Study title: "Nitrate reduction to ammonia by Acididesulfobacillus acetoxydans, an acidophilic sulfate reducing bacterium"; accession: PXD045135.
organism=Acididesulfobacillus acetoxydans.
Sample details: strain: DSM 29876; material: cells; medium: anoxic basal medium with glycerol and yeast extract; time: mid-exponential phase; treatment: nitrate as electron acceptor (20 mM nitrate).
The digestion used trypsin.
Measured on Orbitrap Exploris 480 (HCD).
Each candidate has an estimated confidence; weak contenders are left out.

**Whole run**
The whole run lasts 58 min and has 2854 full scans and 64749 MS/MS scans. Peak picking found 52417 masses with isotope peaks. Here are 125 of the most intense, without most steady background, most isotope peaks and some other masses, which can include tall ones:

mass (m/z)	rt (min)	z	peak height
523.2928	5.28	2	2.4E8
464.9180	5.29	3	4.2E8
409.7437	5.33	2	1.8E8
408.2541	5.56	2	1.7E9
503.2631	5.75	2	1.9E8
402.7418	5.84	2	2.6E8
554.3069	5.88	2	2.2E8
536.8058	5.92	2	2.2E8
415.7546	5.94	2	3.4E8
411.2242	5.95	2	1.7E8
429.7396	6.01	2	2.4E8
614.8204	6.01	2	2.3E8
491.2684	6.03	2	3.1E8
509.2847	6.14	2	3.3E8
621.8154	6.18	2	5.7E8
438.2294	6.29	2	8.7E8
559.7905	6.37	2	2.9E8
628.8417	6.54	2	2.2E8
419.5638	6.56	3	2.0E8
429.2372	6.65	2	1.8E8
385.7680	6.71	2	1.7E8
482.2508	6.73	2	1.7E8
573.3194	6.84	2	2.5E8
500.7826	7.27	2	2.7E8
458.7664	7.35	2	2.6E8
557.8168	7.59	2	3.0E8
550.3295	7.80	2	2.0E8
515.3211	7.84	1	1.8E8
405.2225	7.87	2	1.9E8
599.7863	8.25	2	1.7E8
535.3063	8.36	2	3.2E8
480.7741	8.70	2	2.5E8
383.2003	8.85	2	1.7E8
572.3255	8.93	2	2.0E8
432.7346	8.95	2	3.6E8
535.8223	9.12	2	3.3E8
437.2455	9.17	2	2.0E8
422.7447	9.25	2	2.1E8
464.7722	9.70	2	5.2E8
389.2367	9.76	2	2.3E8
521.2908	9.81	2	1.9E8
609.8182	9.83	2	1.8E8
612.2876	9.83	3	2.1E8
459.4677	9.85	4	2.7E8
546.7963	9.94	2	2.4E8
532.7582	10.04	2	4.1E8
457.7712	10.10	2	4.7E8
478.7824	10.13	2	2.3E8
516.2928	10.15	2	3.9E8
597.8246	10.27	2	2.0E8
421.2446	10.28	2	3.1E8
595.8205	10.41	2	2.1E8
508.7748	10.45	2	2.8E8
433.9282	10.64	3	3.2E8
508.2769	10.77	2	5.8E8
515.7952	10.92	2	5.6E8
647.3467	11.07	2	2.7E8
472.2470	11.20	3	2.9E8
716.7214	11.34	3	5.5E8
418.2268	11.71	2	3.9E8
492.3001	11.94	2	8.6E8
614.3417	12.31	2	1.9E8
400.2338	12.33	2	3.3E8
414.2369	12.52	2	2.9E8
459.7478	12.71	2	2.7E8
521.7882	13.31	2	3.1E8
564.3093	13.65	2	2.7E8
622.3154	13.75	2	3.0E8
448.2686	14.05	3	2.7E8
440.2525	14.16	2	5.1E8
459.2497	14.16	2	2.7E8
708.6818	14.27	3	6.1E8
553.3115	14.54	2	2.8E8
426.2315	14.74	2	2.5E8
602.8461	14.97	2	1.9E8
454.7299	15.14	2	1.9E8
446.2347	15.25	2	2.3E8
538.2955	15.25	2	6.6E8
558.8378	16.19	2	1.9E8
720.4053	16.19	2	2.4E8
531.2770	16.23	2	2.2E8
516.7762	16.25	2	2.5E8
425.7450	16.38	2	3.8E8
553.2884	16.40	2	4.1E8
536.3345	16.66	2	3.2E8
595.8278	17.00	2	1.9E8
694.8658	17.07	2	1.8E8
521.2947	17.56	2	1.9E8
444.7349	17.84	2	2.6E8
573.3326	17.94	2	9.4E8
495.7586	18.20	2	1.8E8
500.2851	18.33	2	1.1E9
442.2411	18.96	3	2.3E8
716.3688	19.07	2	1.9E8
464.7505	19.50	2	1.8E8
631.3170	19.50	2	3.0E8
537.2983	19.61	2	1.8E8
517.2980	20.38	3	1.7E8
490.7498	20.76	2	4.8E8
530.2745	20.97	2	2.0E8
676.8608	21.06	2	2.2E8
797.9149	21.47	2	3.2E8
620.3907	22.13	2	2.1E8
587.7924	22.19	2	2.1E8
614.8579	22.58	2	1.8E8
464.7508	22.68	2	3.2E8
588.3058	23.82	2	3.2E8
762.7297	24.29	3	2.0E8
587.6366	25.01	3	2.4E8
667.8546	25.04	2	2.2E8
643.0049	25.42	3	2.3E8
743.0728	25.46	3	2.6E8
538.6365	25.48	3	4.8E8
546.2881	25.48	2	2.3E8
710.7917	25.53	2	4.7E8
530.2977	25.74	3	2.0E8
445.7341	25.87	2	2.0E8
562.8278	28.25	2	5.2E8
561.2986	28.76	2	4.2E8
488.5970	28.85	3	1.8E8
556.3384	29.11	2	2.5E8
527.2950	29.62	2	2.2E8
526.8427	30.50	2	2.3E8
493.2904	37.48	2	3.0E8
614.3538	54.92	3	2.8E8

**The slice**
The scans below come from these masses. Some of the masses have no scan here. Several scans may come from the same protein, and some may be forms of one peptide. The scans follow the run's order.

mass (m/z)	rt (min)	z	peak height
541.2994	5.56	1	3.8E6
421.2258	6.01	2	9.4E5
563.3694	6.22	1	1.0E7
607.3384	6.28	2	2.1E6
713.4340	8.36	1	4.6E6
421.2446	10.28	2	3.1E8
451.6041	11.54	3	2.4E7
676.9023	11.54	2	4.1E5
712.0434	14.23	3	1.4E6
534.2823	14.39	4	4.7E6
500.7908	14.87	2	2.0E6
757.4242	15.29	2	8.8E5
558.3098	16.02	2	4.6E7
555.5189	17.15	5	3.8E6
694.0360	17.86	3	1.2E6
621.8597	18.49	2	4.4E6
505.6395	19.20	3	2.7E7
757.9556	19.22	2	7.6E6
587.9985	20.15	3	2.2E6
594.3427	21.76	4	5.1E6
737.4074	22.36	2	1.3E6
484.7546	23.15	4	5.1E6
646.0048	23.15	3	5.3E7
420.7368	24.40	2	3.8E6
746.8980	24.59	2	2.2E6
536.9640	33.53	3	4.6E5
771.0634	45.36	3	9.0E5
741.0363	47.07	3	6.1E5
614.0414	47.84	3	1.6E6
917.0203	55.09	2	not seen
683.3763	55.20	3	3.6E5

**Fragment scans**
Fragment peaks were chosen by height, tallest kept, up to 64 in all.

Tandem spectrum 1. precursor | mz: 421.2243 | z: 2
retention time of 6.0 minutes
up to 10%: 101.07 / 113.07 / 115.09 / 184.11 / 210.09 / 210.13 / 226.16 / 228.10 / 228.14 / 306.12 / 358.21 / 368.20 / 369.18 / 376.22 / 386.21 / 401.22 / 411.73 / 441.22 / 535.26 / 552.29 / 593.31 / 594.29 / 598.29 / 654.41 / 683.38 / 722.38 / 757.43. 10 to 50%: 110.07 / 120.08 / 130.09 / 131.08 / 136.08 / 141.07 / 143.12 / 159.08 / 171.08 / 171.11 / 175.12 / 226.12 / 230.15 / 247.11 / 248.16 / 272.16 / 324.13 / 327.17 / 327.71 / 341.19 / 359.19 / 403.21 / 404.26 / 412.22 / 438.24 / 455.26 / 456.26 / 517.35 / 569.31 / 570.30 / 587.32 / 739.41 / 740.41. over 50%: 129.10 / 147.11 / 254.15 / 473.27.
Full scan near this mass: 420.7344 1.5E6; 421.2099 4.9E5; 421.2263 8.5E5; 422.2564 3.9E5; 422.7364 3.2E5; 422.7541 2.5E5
Assignment: TGLN[Ammonia-loss]PQTK
Conf.: 0.70
Source protein: Bacterial DNA-binding protein (DEACI_0534, A0A8S0X396), if the peptide is right
Peak assignments: 473.27 -> y(4); 254.15 -> b(3)-18; 129.10 -> y(1)-18; 147.11 -> y(1); 226.12 -> internal-PQ; 455.26 -> y(4)-18; 248.16 -> y(2); 130.09 -> y(1)-17; 159.08 -> b(2); 143.12 -> internal-GL-28; 359.19 -> y(3)-17; 570.30 -> y(5); 327.17 -> internal-PQT; 740.41 -> y(7); 341.19 -> a(4); 456.26 -> y(4)-17; 171.11 -> internal-GL; 141.07 -> b(2)-18; 230.15 -> y(2)-18; 131.08 -> a(2); 272.16 -> b(3); 412.22 -> precursor-18^2+; 376.22 -> y(3); 369.18 -> b(4); 683.38 -> y(6); 552.29 -> y(5)-18; 228.14 -> y(4)-18^2+; 358.21 -> y(3)-18; 101.07 -> immonium Q; 594.29 -> b(6); 722.38 -> y(7)-18

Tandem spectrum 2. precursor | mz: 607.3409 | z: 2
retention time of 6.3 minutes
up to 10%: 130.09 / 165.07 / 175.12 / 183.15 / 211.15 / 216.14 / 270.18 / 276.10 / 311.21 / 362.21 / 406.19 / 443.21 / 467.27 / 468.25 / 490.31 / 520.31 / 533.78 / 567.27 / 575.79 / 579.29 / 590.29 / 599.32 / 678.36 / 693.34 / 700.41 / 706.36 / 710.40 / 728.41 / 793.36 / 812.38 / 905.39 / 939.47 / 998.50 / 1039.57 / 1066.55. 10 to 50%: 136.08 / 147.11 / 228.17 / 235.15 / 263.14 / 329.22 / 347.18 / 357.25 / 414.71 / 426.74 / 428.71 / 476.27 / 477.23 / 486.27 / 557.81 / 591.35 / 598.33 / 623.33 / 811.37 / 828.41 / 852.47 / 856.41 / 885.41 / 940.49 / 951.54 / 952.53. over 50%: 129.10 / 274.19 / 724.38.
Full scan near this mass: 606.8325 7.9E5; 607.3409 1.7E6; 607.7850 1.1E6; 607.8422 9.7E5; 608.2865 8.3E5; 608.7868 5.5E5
Assignment: VYVKTHPDVR
Conf.: 0.99
Source protein: Molybdate-binding periplasmic protein (DEACI_0084, A0A8S0WDQ9)
Peak assignments: 274.19 -> y(2); 724.38 -> y(6); 263.14 -> b(2); 940.49 -> b(8); 852.47 -> y(7); 235.15 -> a(2); 951.54 -> y(8); 476.27 -> y(8)^2+; 623.33 -> y(5); 486.27 -> y(4); 557.81 -> y(9)^2+; 426.74 -> y(7)^2+; 136.08 -> immonium Y; 591.35 -> b(5); 228.17 -> internal-VK; 728.41 -> b(6); 175.12 -> y(1); 700.41 -> a(6); 362.21 -> b(3); 1039.57 -> b(9); 706.36 -> y(6)-18; 490.31 -> b(4); 467.27 -> y(8)-18^2+; 710.40 -> b(6)-18
Likely interfering peptide: SKLPEDASNPR, 2+, precursor 607.31. Ions: 216.14 -> b(2); 329.22 -> b(3); 828.41 -> b(8); 885.41 -> y(8); 998.50 -> y(9)

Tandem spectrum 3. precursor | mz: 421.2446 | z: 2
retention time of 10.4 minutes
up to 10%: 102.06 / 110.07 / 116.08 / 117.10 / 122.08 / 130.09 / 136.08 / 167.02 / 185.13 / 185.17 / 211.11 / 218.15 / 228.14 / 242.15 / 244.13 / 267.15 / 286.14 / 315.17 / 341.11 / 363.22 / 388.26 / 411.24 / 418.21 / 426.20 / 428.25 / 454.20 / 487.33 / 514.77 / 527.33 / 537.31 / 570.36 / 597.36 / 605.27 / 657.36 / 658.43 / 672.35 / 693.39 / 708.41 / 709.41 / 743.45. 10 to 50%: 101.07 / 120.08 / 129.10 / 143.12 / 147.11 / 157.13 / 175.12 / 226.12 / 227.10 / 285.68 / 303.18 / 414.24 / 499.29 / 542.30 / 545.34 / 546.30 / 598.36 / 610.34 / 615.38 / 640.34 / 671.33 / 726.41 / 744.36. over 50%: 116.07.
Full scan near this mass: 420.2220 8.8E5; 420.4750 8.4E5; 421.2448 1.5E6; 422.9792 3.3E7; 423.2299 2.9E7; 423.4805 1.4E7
Assignment: ALKDAVQP
Conf.: 0.99
Source protein: Bacterial DNA-binding protein (DEACI_0534, A0A8S0X396)
Peak assignments: 116.07 -> y(1); 598.36 -> b(6); 101.07 -> immonium Q; 227.10 -> y(2)-17; 499.29 -> b(5); 157.13 -> a(2); 726.41 -> b(7); 640.34 -> y(6)-17; 414.24 -> y(4); 226.12 -> y(2)-18; 428.25 -> b(4); 185.13 -> b(2); 244.13 -> y(2); 315.17 -> internal-KDA; 708.41 -> b(7)-18; 657.36 -> y(6); 570.36 -> a(6)

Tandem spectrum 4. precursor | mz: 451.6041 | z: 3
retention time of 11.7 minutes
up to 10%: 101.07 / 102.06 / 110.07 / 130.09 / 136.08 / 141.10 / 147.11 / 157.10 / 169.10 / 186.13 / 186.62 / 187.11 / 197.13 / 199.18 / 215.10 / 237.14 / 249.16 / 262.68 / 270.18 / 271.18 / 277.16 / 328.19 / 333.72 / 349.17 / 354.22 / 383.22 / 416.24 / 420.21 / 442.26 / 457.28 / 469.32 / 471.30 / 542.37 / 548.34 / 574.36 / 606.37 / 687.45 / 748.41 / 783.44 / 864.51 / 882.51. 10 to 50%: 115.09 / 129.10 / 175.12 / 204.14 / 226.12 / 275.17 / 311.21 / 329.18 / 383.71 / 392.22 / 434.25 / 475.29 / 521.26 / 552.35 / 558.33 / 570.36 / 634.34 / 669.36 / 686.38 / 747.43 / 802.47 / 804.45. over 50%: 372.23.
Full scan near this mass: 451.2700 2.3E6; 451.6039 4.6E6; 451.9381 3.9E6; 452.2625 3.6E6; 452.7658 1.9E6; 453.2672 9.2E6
Assignment: KIGIGTPQSVPAGK
Conf.: 0.99
Source protein: Molybdate-binding periplasmic protein (DEACI_0084, A0A8S0WDQ9)
Peak assignments: 372.23 -> y(4); 570.36 -> b(6); 392.22 -> y(8)^2+; 558.33 -> y(6); 129.10 -> y(1)-18; 226.12 -> internal-PQ; 383.71 -> y(8)-17^2+; 204.14 -> y(2); 552.35 -> b(6)-18; 669.36 -> y(7)-17; 686.38 -> y(7); 275.17 -> y(3); 329.18 -> internal-GIGT; 542.37 -> a(6); 147.11 -> y(1); 471.30 -> y(5); 864.51 -> b(9)-18; 469.32 -> b(5); 101.07 -> immonium Q; 383.22 -> y(8)-18^2+; 130.09 -> y(1)-17; 783.44 -> y(8); 187.11 -> y(2)-17; 197.13 -> internal-VP; 169.10 -> internal-PA; 141.10 -> b(3)-18^2+; 186.62 -> y(4)^2+; 354.22 -> y(4)-18; 186.13 -> y(2)-18; 882.51 -> b(9)

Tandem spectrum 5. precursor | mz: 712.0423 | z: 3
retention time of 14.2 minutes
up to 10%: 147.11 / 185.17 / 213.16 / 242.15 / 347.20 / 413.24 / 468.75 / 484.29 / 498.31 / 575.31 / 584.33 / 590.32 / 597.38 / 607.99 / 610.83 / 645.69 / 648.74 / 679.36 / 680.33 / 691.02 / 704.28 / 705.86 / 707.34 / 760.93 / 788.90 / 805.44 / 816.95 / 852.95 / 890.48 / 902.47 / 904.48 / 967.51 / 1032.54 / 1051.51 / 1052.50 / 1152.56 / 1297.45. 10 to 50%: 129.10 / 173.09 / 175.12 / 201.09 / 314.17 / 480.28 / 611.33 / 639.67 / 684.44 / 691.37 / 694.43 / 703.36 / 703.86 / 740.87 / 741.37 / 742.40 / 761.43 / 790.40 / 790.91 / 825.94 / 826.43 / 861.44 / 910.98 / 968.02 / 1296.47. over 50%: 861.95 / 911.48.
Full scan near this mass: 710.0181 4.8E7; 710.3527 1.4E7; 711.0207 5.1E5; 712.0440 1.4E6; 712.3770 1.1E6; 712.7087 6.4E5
Assignment: AELVAAVAEKTDMSKKDAEK
Conf.: 0.99
Source protein: Bacterial DNA-binding protein (DEACI_0534, A0A8S0X396)
Peak assignments: 201.09 -> b(2); 861.44 -> y(16)^2+; 314.17 -> b(3); 173.09 -> a(2); 129.10 -> y(1)-18; 740.87 -> y(13)^2+; 910.98 -> y(17)^2+; 790.40 -> y(14)^2+; 902.47 -> y(17)-17^2+; 413.24 -> b(4); 347.20 -> y(3); 967.51 -> y(18)^2+; 1051.51 -> y(9); 590.32 -> y(5); 242.15 -> internal-VAA; 147.11 -> y(1); 1152.56 -> y(10); 805.44 -> y(7); 468.75 -> y(8)^2+

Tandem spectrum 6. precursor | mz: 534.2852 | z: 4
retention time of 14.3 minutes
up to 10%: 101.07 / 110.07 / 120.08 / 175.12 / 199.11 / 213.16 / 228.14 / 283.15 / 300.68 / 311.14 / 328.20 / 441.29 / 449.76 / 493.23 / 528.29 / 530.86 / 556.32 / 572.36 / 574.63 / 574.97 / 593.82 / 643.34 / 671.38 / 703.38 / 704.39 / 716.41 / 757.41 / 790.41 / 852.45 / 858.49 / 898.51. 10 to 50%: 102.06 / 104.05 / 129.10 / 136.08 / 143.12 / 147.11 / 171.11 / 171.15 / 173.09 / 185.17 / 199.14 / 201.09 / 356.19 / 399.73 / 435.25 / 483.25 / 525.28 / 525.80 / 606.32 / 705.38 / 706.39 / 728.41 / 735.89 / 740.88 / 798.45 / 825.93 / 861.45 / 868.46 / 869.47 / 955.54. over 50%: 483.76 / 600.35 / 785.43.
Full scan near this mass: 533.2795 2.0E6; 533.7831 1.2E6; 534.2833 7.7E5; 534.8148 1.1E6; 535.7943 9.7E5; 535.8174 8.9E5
The same neutral mass as scan 5, at another charge and at about the same time. Shared peaks include scan 5's b(2), y(1), y(13)^2+, y(14)^2+ and y(16)^2+.
Assignment: AELVAAVAEKTDMSKKDAEK
Conf.: 0.90
Source protein: Bacterial DNA-binding protein (DEACI_0534, A0A8S0X396)
Peak assignments: 129.10 -> y(1)-18; 861.45 -> y(16)^2+; 201.09 -> b(2); 173.09 -> a(2); 740.88 -> y(13)^2+; 104.05 -> immonium M; 147.11 -> y(1); 102.06 -> immonium E; 825.93 -> y(15)^2+; 574.97 -> y(16)^3+ isotope; 574.63 -> y(16)^3+; 790.41 -> y(14)^2+; 852.45 -> y(16)-18^2+
Likely interfering peptide: IGIGGAPVTQR, 2+, precursor 534.81. Ions: 171.11 -> b(2); 175.12 -> y(1); 600.35 -> y(5); 728.41 -> y(7); 785.43 -> y(8); 955.54 -> y(10)

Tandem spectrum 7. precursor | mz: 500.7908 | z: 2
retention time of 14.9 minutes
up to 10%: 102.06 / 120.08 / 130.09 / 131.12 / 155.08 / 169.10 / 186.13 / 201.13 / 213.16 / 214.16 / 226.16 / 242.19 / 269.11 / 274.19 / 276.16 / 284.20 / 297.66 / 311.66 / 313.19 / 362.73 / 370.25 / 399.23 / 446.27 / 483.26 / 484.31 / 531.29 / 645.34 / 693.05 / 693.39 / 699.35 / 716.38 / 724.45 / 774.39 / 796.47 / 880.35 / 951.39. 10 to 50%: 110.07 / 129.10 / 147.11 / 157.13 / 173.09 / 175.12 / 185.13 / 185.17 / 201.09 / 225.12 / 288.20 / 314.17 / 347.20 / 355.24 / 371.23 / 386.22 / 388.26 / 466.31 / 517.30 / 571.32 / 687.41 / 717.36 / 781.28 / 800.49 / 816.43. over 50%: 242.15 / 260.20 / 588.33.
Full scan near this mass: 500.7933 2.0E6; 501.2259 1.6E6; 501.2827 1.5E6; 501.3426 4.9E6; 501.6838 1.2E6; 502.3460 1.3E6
Compared with scan 5, the neutral mass is about 1133.54 Da lighter. The peaks in common include that scan's b(2), b(3), y(1) and y(3).
Assignment: AELVAAVAEK
Conf.: 0.99
Source protein: Bacterial DNA-binding protein (DEACI_0534, A0A8S0X396)
Peak assignments: 242.15 -> internal-VAA; 588.33 -> y(6); 129.10 -> y(1)-18; 201.09 -> b(2); 173.09 -> a(2); 687.41 -> y(7); 355.24 -> internal-LVAA; 800.49 -> y(8); 347.20 -> y(3); 147.11 -> y(1); 314.17 -> b(3); 517.30 -> y(5); 102.06 -> immonium E; 284.20 -> internal-LVA; 446.27 -> y(4); 276.16 -> y(2); 130.09 -> y(1)-17; 313.19 -> internal-AAVA

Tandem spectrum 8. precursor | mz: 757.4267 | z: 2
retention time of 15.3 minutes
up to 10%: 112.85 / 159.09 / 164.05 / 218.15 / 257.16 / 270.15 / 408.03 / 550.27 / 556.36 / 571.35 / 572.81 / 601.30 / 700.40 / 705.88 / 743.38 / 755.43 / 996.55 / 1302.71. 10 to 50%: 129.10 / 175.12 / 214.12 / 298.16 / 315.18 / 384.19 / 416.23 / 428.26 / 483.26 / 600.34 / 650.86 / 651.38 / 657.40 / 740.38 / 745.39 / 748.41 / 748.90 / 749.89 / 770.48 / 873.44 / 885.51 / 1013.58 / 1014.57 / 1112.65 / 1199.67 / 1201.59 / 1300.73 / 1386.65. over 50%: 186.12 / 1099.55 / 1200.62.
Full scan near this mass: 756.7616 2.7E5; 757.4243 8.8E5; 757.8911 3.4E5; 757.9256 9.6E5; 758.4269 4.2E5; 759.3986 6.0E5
Assignment: NVTSVQDLTKPGVR
Conf.: 0.99
Source protein: Molybdate-binding periplasmic protein (DEACI_0084, A0A8S0WDQ9)
Peak assignments: 186.12 -> a(2); 428.26 -> y(4); 1300.73 -> y(12); 1013.58 -> y(9); 650.86 -> y(12)^2+; 885.51 -> y(8); 214.12 -> b(2); 1199.67 -> y(11); 748.90 -> precursor-17^2+; 657.40 -> y(6); 384.19 -> b(4)-18; 770.48 -> y(7); 1112.65 -> y(10); 600.34 -> y(11)^2+; 483.26 -> b(5)-18; 175.12 -> y(1); 748.41 -> precursor-18^2+; 996.55 -> y(9)-17; 700.40 -> y(13)^2+; 556.36 -> y(5); 257.16 -> y(2)-17

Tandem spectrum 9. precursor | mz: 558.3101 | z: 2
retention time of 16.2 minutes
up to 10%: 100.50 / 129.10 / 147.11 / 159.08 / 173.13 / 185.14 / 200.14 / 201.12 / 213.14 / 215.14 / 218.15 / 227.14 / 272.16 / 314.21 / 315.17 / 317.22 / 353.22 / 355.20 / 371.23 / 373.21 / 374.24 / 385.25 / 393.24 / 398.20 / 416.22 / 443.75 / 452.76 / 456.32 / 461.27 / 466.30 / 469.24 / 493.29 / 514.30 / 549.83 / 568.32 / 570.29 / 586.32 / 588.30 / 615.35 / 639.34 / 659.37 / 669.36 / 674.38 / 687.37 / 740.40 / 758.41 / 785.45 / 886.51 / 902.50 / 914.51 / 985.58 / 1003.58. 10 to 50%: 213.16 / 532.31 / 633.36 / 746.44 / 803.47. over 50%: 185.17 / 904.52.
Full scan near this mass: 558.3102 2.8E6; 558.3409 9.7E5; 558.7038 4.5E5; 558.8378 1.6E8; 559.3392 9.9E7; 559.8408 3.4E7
Assignment: TGLNPQTKEK
Conf.: 0.90
Source protein: Bacterial DNA-binding protein (DEACI_0534, A0A8S0X396)
Peak assignments: 633.36 -> y(5); 272.16 -> b(3); 159.08 -> b(2); 147.11 -> y(1); 129.10 -> y(1)-18; 615.35 -> y(5)-18
Likely interfering peptide: LVTGLTASGVAK, 2+, precursor 558.84. Ions: 213.16 -> b(2); 218.15 -> y(2); 314.21 -> b(3); 317.22 -> y(3); 371.23 -> b(4); 374.24 -> y(4); 461.27 -> y(5); 532.31 -> y(6); 746.44 -> y(8); 803.47 -> y(9); 904.52 -> y(10); 1003.58 -> y(11)

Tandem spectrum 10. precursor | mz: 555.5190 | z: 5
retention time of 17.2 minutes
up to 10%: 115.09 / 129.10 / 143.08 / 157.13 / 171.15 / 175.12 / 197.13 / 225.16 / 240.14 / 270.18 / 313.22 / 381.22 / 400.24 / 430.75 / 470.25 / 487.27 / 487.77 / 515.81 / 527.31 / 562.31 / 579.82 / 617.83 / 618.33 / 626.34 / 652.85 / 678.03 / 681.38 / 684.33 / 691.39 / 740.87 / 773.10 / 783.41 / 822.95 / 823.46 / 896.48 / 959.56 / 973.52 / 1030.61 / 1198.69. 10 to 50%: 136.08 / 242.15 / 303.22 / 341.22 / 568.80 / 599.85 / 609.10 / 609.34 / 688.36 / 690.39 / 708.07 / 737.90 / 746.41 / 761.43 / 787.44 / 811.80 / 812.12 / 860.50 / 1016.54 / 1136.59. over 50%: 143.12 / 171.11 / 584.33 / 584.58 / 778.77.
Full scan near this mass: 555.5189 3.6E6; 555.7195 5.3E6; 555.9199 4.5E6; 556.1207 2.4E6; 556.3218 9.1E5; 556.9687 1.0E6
Assignment: VAAVVPDSAHRPIVYPAAVVAGSKDKR
Conf.: 0.99
Source protein: Molybdate-binding periplasmic protein (DEACI_0084, A0A8S0WDQ9)
Peak assignments: 778.77 -> y(22)^3+; 171.11 -> b(2); 143.12 -> a(2); 303.22 -> y(2); 242.15 -> b(3); 761.43 -> y(7); 690.39 -> y(6); 599.85 -> y(12)^2+; 860.50 -> y(8); 708.07 -> y(20)^3+; 811.80 -> y(23)^3+; 746.41 -> y(21)^3+; 341.22 -> b(4); 136.08 -> immonium Y; 400.24 -> y(12)^3+; 175.12 -> y(1); 197.13 -> internal-VP; 270.18 -> internal-AVV; 313.22 -> a(4); 959.56 -> y(9); 515.81 -> y(10)^2+; 115.09 -> internal-AA-28; 430.75 -> y(8)^2+; 381.22 -> y(7)^2+; 1198.69 -> y(12); 143.08 -> internal-AA; 681.38 -> y(13)^2+; 1030.61 -> y(10); 240.14 -> internal-PAA

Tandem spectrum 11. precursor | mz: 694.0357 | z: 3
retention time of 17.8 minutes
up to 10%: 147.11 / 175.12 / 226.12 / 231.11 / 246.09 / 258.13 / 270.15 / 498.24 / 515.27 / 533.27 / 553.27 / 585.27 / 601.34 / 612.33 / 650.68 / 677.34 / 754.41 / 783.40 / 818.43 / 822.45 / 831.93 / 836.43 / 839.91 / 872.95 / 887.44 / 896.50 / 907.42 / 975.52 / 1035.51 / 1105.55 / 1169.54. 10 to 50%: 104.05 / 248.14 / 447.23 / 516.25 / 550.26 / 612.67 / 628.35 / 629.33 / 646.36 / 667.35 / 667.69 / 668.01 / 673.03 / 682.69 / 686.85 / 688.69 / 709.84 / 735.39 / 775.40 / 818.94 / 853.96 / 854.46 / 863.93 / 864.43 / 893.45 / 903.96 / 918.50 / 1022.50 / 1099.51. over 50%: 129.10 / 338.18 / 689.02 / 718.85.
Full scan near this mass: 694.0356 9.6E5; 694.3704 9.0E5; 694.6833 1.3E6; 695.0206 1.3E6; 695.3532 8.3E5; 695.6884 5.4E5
Assignment: MNKAELVAAVAEKTDM[Oxidation]SKK
Conf.: 0.60
Source protein: Bacterial DNA-binding protein (DEACI_0534, A0A8S0X396), if the peptide is right
Peak assignments: 129.10 -> y(1)-18; 104.05 -> immonium M; 853.96 -> y(16)^2+; 612.67 -> y(17)^3+ isotope; 818.43 -> y(15)^2+; 1035.51 -> y(9)-18; 147.11 -> y(1); 836.43 -> y(7)-17; 246.09 -> b(2); 612.33 -> y(17)^3+
Likely interfering peptide: QFKEIPGIM[Oxidation]EGTGKPDYR, 3+, precursor 694.69. Ions: 175.12 -> y(1); 338.18 -> y(2); 533.27 -> b(4); 550.26 -> y(4); 646.36 -> b(5); 893.45 -> y(8)

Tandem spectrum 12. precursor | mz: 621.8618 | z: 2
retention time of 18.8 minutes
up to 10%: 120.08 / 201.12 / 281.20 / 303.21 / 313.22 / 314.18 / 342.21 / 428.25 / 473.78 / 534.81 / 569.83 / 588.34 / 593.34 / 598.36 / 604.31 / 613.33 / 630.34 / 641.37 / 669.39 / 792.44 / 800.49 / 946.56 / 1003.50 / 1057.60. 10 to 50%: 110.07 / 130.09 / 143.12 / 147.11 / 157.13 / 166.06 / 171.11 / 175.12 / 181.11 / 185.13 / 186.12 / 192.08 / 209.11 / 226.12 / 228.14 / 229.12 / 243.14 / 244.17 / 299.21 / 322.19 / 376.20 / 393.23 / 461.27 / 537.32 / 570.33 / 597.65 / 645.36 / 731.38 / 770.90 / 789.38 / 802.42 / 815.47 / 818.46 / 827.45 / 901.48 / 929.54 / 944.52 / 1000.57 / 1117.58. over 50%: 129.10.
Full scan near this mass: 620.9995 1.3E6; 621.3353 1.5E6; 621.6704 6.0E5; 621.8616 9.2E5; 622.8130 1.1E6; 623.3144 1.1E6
Compared with scan 7, this peptide measures about 242.14 Da heavier. Shared peaks include scan 7's y(1), y(6) and y(8). Shifted by that mass: scan 7's y(7) to 929.54 (y(9) here).
Assignment: NKAELVAAVAEK
Conf.: 0.85
Source protein: Bacterial DNA-binding protein (DEACI_0534, A0A8S0X396)
Peak assignments: 129.10 -> y(1)-18; 147.11 -> y(1); 1000.57 -> y(10); 929.54 -> y(9); 226.12 -> b(2)-17; 130.09 -> y(1)-17; 800.49 -> y(8); 669.39 -> y(7)-18; 588.34 -> y(6); 314.18 -> b(3); 428.25 -> y(4)-18
Likely interfering peptide: GKIEAVGGKVEVG, 2+, precursor 621.86. Ions: 186.12 -> b(2); 299.21 -> b(3); 598.36 -> b(6); 645.36 -> y(7); 815.47 -> y(9)

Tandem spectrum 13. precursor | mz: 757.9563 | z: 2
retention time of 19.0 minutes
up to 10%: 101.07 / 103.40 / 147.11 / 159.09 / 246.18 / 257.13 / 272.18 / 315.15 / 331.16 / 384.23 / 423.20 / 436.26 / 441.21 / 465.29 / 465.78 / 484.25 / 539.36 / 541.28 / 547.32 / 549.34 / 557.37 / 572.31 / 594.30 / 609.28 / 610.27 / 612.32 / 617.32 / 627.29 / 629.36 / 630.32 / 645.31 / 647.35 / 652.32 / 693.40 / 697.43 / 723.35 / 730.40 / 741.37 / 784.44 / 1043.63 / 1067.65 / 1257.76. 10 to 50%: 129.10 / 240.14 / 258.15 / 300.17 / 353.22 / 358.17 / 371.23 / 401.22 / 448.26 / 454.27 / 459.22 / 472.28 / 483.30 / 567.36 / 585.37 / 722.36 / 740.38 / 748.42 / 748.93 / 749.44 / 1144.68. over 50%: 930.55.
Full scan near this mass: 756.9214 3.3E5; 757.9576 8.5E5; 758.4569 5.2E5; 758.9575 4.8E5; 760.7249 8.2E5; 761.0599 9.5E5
Assignment: EKITIPASKVPGFK
Conf.: 0.99
Source protein: Bacterial DNA-binding protein (DEACI_0534, A0A8S0X396)
Peak assignments: 930.55 -> y(9); 448.26 -> y(4); 371.23 -> b(3); 1144.68 -> y(11); 240.14 -> b(2)-18; 129.10 -> y(1)-18; 567.36 -> b(5)-18; 585.37 -> b(5); 483.30 -> internal-PASKV; 749.44 -> precursor-17^2+; 258.15 -> b(2); 353.22 -> b(3)-18; 472.28 -> b(4); 401.22 -> internal-VPGF; 454.27 -> b(4)-18; 1043.63 -> y(10); 1257.76 -> y(12); 384.23 -> internal-PASK; 557.37 -> a(5); 465.78 -> y(9)^2+; 147.11 -> y(1); 547.32 -> y(5); 1067.65 -> b(10)

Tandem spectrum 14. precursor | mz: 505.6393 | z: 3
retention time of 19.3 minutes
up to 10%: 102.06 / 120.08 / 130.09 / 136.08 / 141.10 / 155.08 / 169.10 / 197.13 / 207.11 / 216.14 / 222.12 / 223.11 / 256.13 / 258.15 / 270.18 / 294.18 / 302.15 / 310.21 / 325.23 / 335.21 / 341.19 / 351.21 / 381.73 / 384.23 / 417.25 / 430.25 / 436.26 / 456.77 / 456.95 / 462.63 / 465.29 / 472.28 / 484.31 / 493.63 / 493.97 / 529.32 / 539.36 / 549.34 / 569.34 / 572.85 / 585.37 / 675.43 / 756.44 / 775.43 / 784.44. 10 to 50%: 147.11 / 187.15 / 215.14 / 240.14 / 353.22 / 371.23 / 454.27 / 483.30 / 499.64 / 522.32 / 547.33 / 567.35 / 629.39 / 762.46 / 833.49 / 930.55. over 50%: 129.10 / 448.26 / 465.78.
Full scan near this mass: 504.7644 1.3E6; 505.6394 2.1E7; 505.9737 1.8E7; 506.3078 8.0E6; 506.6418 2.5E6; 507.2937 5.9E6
Same neutral mass as scan 13, in a different charge state and at about the same time. The peaks in common include scan 13's b(3), b(4), b(5), y(1), y(4), y(5), y(9) and y(9)^2+.
Assignment: EKITIPASKVPGFK
Conf.: 0.99
Source protein: Bacterial DNA-binding protein (DEACI_0534, A0A8S0X396)
Peak assignments: 465.78 -> y(9)^2+; 129.10 -> y(1)-18; 448.26 -> y(4); 930.55 -> y(9); 240.14 -> b(2)-18; 499.64 -> precursor-18^3+; 762.46 -> y(7); 567.35 -> b(5)-18; 187.15 -> internal-IT-28; 629.39 -> y(12)^2+; 547.33 -> y(5); 833.49 -> y(8); 353.22 -> b(3)-18; 215.14 -> internal-IT; 522.32 -> y(10)^2+; 454.27 -> b(4)-18; 483.30 -> internal-PASKV; 147.11 -> y(1); 371.23 -> b(3); 456.77 -> y(9)-18^2+; 384.23 -> internal-PASK; 585.37 -> b(5); 130.09 -> y(1)-17; 675.43 -> y(6); 197.13 -> internal-VP; 169.10 -> internal-PA; 572.85 -> y(11)^2+; 141.10 -> internal-PA-28; 258.15 -> b(2); 216.14 -> internal-SK; 381.73 -> y(7)^2+; 294.18 -> y(2); 351.21 -> y(3); 462.63 -> y(13)^3+; 417.25 -> y(8)^2+; 472.28 -> b(4); 430.25 -> y(4)-18; 120.08 -> immonium F; 302.15 -> internal-PGF; 102.06 -> a(1); 155.08 -> internal-PG; 325.23 -> internal-KVP; 256.13 -> internal-PAS

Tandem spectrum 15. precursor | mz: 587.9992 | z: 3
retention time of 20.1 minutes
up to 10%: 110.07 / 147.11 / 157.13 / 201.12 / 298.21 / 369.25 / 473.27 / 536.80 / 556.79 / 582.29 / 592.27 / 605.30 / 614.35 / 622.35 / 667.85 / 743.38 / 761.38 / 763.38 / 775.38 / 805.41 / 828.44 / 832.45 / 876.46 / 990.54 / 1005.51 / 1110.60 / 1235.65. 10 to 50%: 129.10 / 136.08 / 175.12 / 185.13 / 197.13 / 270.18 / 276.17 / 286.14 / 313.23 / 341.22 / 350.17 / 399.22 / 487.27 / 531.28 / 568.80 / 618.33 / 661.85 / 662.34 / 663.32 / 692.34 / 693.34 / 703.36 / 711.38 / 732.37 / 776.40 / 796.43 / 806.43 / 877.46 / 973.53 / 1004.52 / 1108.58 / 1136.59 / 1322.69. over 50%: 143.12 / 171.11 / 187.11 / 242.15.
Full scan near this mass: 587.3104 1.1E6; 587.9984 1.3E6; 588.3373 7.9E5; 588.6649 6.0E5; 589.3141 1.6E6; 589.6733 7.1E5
Compared with scan 10, this peptide measures about 1011.58 Da lighter. Recurring here: scan 10's b(2), b(3) and b(4). Moved by the same mass: scan 10's y(12) to 187.11 (y(2) here).
Assignment: VAAVVPDSAHRPIVYPA
Conf.: 0.90
Source protein: Molybdate-binding periplasmic protein (DEACI_0084, A0A8S0WDQ9)
Peak assignments: 187.11 -> y(2); 171.11 -> b(2); 143.12 -> a(2); 242.15 -> b(3); 1322.69 -> y(12); 661.85 -> y(12)^2+; 341.22 -> b(4); 350.17 -> y(3); 136.08 -> immonium Y; 711.38 -> y(13)^2+; 313.23 -> a(4); 796.43 -> y(15)^2+; 197.13 -> internal-VP; 270.18 -> internal-AVV; 828.44 -> b(16)-17^2+; 110.07 -> immonium H

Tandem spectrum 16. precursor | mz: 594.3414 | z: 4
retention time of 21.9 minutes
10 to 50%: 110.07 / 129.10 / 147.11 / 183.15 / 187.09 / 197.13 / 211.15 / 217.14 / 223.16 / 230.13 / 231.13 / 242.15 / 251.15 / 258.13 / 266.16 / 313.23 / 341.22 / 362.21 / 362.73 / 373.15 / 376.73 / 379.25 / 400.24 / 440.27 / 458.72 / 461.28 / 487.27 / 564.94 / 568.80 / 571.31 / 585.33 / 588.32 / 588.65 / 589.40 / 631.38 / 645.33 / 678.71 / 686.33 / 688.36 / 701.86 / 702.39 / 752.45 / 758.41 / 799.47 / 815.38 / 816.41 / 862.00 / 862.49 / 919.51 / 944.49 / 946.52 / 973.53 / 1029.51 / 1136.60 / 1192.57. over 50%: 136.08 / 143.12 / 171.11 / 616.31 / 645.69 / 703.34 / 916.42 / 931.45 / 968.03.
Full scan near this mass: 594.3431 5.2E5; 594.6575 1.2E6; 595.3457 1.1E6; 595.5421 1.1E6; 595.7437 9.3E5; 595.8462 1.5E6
Relative to scan 10, the neutral mass is about 399.22 Da lighter. The peaks in common include scan 10's b(2), b(3) and b(4). Shifted by that mass, divided by the ion's charge: that scan's y(7) to 362.21 (y(4) here), y(8) to 461.28 (y(5) here), y(10) to 631.38 (y(7) here), y(12) to 799.47 (y(9) here), y(12)^2+ to 400.24 (y(9)^2+ here).
Assignment: VAAVVPDSAHRPIVYPAAVVAGSK
Conf.: 0.90
Source protein: Molybdate-binding periplasmic protein (DEACI_0084, A0A8S0WDQ9)
Peak assignments: 968.03 -> y(19)^2+; 171.11 -> b(2); 143.12 -> a(2); 645.69 -> y(19)^3+; 136.08 -> immonium Y; 242.15 -> b(3); 129.10 -> y(1)-18; 799.47 -> y(9); 400.24 -> y(9)^2+; 631.38 -> y(7); 862.00 -> y(17)^2+; 678.71 -> y(20)^3+; 341.22 -> b(4); 147.11 -> y(1); 461.28 -> y(5); 110.07 -> immonium H; 362.21 -> y(4); 313.23 -> a(4); 919.51 -> y(18)^2+
Likely interfering peptide: KHIPIYLTEDMVGHK, 3+, precursor 594.32. Ions: 266.16 -> b(2); 379.25 -> b(3); 571.31 -> y(5); 686.33 -> y(6); 752.45 -> b(6); 815.38 -> y(7); 916.42 -> y(8); 1029.51 -> y(9); 1192.57 -> y(10)

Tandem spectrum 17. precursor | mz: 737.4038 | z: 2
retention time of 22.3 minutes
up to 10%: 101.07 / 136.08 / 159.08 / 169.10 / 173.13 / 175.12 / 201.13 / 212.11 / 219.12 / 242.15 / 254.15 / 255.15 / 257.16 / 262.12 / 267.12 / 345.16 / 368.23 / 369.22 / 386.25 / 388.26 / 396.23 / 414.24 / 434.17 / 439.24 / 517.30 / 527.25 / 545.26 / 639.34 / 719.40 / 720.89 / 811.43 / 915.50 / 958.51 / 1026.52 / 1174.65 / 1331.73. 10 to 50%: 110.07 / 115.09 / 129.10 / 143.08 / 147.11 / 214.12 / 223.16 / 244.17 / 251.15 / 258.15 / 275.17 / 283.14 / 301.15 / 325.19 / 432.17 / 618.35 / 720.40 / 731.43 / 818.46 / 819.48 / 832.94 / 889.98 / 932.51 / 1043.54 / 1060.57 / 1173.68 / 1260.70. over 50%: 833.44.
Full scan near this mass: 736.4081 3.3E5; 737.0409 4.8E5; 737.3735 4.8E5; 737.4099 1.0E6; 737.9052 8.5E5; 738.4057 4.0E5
Assignment: AAASLQNSLTEIQK
Conf.: 0.99
Source protein: Molybdate-binding periplasmic protein (DEACI_0084, A0A8S0WDQ9)
Peak assignments: 932.51 -> y(8); 1060.57 -> y(9); 143.08 -> b(2); 1043.54 -> y(9)-17; 301.15 -> b(4); 129.10 -> y(1)-18; 214.12 -> b(3); 283.14 -> b(4)-18; 618.35 -> y(5); 818.46 -> y(7); 147.11 -> y(1); 115.09 -> a(2); 1260.70 -> y(11); 275.17 -> y(2); 258.15 -> y(2)-17; 731.43 -> y(6); 388.26 -> y(3); 517.30 -> y(4); 396.23 -> b(5)-18; 915.50 -> y(8)-17; 257.16 -> y(2)-18; 1331.73 -> y(12); 101.07 -> immonium Q; 414.24 -> b(5); 386.25 -> a(5)

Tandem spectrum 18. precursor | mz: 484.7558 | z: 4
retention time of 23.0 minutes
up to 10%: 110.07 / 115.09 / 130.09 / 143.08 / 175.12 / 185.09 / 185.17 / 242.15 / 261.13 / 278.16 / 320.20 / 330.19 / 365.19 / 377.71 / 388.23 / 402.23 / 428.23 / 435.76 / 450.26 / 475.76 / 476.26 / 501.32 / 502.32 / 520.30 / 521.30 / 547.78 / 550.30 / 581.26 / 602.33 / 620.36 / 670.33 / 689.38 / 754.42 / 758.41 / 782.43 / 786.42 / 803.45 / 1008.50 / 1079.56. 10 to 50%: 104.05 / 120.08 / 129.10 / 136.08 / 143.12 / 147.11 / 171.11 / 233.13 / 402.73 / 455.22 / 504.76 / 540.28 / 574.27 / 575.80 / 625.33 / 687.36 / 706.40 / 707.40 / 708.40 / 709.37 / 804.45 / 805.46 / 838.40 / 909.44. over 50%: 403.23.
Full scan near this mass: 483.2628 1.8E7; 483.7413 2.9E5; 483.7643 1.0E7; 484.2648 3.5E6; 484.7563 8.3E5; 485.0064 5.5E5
Assignment: MNKAELVAAVAEKTDMSK
Conf.: 0.99
Source protein: Bacterial DNA-binding protein (DEACI_0534, A0A8S0X396)
Peak assignments: 575.80 -> y(11)^2+; 129.10 -> y(1)-18; 909.44 -> y(8); 104.05 -> immonium M; 504.76 -> y(9)^2+; 540.28 -> y(10)^2+; 687.36 -> b(6); 147.11 -> y(1); 455.22 -> y(8)^2+; 574.27 -> b(5); 625.33 -> y(12)^2+; 838.40 -> y(7); 242.15 -> internal-VAA; 581.26 -> y(5); 365.19 -> y(3); 602.33 -> y(17)^3+; 130.09 -> y(1)-17; 786.42 -> b(7); 670.33 -> b(6)-17; 1008.50 -> y(9)

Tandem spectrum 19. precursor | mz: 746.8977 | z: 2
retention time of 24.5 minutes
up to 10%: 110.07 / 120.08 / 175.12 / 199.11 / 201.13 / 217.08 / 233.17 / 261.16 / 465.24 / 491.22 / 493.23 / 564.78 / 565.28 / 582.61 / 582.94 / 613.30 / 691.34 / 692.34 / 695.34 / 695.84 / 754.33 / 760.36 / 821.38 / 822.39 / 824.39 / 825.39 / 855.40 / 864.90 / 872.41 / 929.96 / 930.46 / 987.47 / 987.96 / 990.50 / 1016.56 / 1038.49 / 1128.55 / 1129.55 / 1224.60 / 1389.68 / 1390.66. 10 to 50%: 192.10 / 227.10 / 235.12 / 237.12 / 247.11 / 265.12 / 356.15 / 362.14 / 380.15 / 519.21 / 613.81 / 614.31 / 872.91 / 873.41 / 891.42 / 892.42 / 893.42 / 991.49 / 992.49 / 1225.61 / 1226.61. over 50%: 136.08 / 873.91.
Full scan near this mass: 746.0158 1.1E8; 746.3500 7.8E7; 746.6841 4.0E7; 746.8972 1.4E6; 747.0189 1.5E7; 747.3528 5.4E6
Assignment: FLESPQGQQIFAK
Conf.: 0.90
Source protein: Molybdate-binding periplasmic protein (DEACI_0084, A0A8S0WDQ9)
Peak assignments: 1129.55 -> b(10) isotope; 201.13 -> y(2)-17; 233.17 -> a(2); 1128.55 -> b(10); 1016.56 -> y(9); 261.16 -> b(2); 120.08 -> immonium F
Likely interfering peptide: YTDLPEEYPHVAEFHTMR, 3+, precursor 745.68. Ions: 175.12 -> y(1); 265.12 -> b(2); 380.15 -> b(3); 493.23 -> b(4); 691.34 -> y(5); 891.42 -> y(7)

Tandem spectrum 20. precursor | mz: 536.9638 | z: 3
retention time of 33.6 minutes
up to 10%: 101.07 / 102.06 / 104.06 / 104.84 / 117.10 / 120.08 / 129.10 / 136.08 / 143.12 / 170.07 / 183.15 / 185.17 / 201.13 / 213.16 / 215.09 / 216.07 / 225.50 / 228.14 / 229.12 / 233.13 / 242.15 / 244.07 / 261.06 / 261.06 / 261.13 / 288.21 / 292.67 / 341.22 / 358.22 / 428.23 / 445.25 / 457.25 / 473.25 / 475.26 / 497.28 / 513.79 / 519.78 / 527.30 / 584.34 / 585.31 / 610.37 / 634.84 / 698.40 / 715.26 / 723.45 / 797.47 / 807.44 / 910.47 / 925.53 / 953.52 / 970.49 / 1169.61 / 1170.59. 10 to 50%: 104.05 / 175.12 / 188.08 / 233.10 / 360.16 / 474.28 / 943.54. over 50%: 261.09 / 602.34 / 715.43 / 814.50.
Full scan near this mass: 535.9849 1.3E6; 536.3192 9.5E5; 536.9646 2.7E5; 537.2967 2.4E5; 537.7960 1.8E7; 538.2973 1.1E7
Assignment: VQLVGFGTFEVKER
Conf.: 0.90
Source protein: Bacterial DNA-binding protein (DEACI_0534, A0A8S0X396)
Peak assignments: 175.12 -> y(1); 585.31 -> y(10)^2+; 341.22 -> b(3); 228.14 -> b(2); 102.06 -> immonium E; 1169.61 -> y(10); 120.08 -> immonium F; 807.44 -> y(6); 101.07 -> immonium Q; 634.84 -> y(11)^2+
Likely interfering peptide: MEVIQWLR, 2+, precursor 537.80. Ions: 261.09 -> b(2); 288.21 -> y(2); 360.16 -> b(3); 473.25 -> b(4); 474.28 -> y(3); 602.34 -> y(4); 715.43 -> y(5); 814.50 -> y(6); 943.54 -> y(7)

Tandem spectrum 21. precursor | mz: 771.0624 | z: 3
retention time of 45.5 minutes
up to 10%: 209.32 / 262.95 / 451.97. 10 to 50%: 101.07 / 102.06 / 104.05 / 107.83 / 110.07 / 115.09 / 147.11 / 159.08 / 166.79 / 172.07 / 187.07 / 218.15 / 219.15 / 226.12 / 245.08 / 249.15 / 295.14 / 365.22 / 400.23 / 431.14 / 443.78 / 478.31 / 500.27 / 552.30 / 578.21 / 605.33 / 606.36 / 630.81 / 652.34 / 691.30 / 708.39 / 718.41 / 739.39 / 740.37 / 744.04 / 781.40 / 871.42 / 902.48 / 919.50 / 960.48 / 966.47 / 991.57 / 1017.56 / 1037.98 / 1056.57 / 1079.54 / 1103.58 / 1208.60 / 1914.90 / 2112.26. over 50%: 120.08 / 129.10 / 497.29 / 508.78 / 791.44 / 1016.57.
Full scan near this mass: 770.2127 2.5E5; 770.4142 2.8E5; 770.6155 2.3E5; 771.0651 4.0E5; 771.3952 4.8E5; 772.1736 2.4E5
Assignment: DAEDFLKFLESPQGQQIFAK
Conf.: 0.99
Source protein: Molybdate-binding periplasmic protein (DEACI_0084, A0A8S0WDQ9)
Peak assignments: 508.78 -> y(9)^2+; 129.10 -> y(1)-18; 791.44 -> y(7); 1016.57 -> y(9); 120.08 -> immonium F; 365.22 -> y(3); 159.08 -> a(2); 187.07 -> b(2); 966.47 -> b(8); 226.12 -> internal-PQ; 102.06 -> immonium E; 691.30 -> b(6); 578.21 -> b(5); 218.15 -> y(2); 101.07 -> immonium Q; 902.48 -> y(8)-17; 500.27 -> y(9)-17^2+; 147.11 -> y(1); 1103.58 -> y(10); 1208.60 -> b(10); 919.50 -> y(8); 606.36 -> y(5); 552.30 -> y(10)^2+; 478.31 -> y(4); 652.34 -> internal-PQGQQI; 1079.54 -> b(9); 245.08 -> internal-ED; 431.14 -> b(4)

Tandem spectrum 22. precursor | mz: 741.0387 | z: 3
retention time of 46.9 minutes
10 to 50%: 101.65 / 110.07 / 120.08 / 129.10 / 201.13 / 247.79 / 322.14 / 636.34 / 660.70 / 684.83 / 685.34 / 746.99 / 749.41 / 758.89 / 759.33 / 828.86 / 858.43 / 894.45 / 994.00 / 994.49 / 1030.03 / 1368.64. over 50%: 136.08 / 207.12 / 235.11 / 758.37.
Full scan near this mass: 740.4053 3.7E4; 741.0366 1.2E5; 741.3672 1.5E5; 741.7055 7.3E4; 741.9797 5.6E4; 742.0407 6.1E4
Assignment: no confident match

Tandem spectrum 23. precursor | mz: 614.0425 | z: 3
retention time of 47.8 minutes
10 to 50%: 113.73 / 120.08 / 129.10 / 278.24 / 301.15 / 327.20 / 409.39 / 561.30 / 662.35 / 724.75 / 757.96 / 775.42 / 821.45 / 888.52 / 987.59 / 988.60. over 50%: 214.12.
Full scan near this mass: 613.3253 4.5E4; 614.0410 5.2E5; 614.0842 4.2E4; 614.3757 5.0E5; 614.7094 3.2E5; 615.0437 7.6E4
Assignment: VNLLSNVLVLITGKDNK
Conf.: 0.90
Source protein: Molybdate-binding periplasmic protein (DEACI_0084, A0A8S0WDQ9)
Peak assignments: 214.12 -> b(2); 662.35 -> y(6); 888.52 -> y(8); 129.10 -> y(1)-18; 327.20 -> b(3); 775.42 -> y(7); 987.59 -> y(9); 301.15 -> internal-SNV; 561.30 -> y(5)

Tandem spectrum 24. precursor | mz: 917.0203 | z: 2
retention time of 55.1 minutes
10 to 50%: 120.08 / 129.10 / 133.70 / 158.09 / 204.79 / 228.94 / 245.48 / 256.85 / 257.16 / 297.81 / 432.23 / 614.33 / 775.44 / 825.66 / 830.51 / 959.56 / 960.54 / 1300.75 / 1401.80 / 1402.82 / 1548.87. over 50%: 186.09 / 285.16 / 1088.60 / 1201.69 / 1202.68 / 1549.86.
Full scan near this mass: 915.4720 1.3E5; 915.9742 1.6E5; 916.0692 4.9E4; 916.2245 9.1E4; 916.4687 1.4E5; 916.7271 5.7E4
Assignment: NAVFTVIEETLAKLER
Conf.: 0.99
Source protein: Bacterial DNA-binding protein (DEACI_0534, A0A8S0X396)
Peak assignments: 1201.69 -> y(10); 285.16 -> b(3); 1088.60 -> y(9); 186.09 -> b(2); 1548.87 -> y(13); 1300.75 -> y(11); 1402.82 -> y(12) isotope; 1401.80 -> y(12); 614.33 -> b(6)-18; 959.56 -> y(8); 120.08 -> immonium F; 830.51 -> y(7); 158.09 -> a(2); 257.16 -> a(3); 432.23 -> b(4)

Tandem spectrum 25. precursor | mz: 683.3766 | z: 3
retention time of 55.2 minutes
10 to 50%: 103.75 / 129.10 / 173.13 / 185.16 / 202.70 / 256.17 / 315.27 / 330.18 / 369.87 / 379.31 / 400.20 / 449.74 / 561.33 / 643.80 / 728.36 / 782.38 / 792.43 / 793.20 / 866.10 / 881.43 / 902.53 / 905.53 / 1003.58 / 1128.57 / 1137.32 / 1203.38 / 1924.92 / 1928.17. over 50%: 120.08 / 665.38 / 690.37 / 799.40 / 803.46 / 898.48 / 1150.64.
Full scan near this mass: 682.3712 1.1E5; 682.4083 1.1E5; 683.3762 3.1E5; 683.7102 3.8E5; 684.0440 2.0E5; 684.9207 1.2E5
Assignment: DAEKAVNAVFTVIEETLAK
Conf.: 0.90
Source protein: Bacterial DNA-binding protein (DEACI_0534, A0A8S0X396)
Peak assignments: 803.46 -> y(7); 799.40 -> b(8); 120.08 -> immonium F; 1150.64 -> y(10); 690.37 -> y(6); 898.48 -> b(9); 400.20 -> b(8)^2+; 1003.58 -> y(9); 1128.57 -> b(11)-18; 129.10 -> y(1)-18; 449.74 -> b(9)^2+; 902.53 -> y(8); 728.36 -> b(7); 782.38 -> b(8)-17; 881.43 -> b(9)-17; 561.33 -> y(5)

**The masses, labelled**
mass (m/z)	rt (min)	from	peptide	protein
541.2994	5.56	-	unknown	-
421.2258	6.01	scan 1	TGLN[Ammonia-loss]PQTK (uncertain)	Bacterial DNA-binding protein (A0A8S0X396), if the peptide is right
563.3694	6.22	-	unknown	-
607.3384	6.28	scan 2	VYVKTHPDVR	Molybdate-binding periplasmic protein (A0A8S0WDQ9)
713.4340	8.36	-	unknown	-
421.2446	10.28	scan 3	ALKDAVQP	Bacterial DNA-binding protein (A0A8S0X396)
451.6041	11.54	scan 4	KIGIGTPQSVPAGK	Molybdate-binding periplasmic protein (A0A8S0WDQ9)
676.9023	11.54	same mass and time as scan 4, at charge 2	KIGIGTPQSVPAGK	Molybdate-binding periplasmic protein (A0A8S0WDQ9)
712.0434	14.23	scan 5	AELVAAVAEKTDMSKKDAEK	Bacterial DNA-binding protein (A0A8S0X396)
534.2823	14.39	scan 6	AELVAAVAEKTDMSKKDAEK	Bacterial DNA-binding protein (A0A8S0X396)
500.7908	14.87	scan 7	AELVAAVAEK	Bacterial DNA-binding protein (A0A8S0X396)
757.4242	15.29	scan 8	NVTSVQDLTKPGVR	Molybdate-binding periplasmic protein (A0A8S0WDQ9)
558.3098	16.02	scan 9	TGLNPQTKEK	Bacterial DNA-binding protein (A0A8S0X396)
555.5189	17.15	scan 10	VAAVVPDSAHRPIVYPAAVVAGSKDKR	Molybdate-binding periplasmic protein (A0A8S0WDQ9)
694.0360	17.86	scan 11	MNKAELVAAVAEKTDM[Oxidation]SKK (uncertain)	Bacterial DNA-binding protein (A0A8S0X396), if the peptide is right
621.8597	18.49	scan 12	NKAELVAAVAEK	Bacterial DNA-binding protein (A0A8S0X396)
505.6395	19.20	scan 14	EKITIPASKVPGFK	Bacterial DNA-binding protein (A0A8S0X396)
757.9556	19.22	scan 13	EKITIPASKVPGFK	Bacterial DNA-binding protein (A0A8S0X396)
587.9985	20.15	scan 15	VAAVVPDSAHRPIVYPA	Molybdate-binding periplasmic protein (A0A8S0WDQ9)
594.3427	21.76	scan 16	VAAVVPDSAHRPIVYPAAVVAGSK	Molybdate-binding periplasmic protein (A0A8S0WDQ9)
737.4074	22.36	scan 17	AAASLQNSLTEIQK	Molybdate-binding periplasmic protein (A0A8S0WDQ9)
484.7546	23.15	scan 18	MNKAELVAAVAEKTDMSK	Bacterial DNA-binding protein (A0A8S0X396)
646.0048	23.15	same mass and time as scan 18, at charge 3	MNKAELVAAVAEKTDMSK	Bacterial DNA-binding protein (A0A8S0X396)
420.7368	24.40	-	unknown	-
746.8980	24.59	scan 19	FLESPQGQQIFAK	Molybdate-binding periplasmic protein (A0A8S0WDQ9)
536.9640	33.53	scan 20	VQLVGFGTFEVKER	Bacterial DNA-binding protein (A0A8S0X396)
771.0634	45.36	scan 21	DAEDFLKFLESPQGQQIFAK	Molybdate-binding periplasmic protein (A0A8S0WDQ9)
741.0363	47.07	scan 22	unknown	-
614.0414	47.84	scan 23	VNLLSNVLVLITGKDNK	Molybdate-binding periplasmic protein (A0A8S0WDQ9)
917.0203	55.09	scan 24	NAVFTVIEETLAKLER	Bacterial DNA-binding protein (A0A8S0X396)
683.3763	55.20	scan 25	DAEKAVNAVFTVIEETLAK	Bacterial DNA-binding protein (A0A8S0X396)

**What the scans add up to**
- Scans 2, 4, 8, 10, 15, 16, 17, 19, 21 and 23: 10 peptides of Molybdate-binding periplasmic protein (DEACI_0084, A0A8S0WDQ9). These scans cover residues 56-79, 126-170 and 227-273 of its 280 residues.
- Scans 3, 5, 6, 7, 9, 12, 13, 14, 18, 20, 24 and 25: 10 peptides of Bacterial DNA-binding protein (DEACI_0534, A0A8S0X396). These scans cover residues 1-55, 59-80 and 84-91 of its 91 residues. Scans 1 and 11 may belong here too.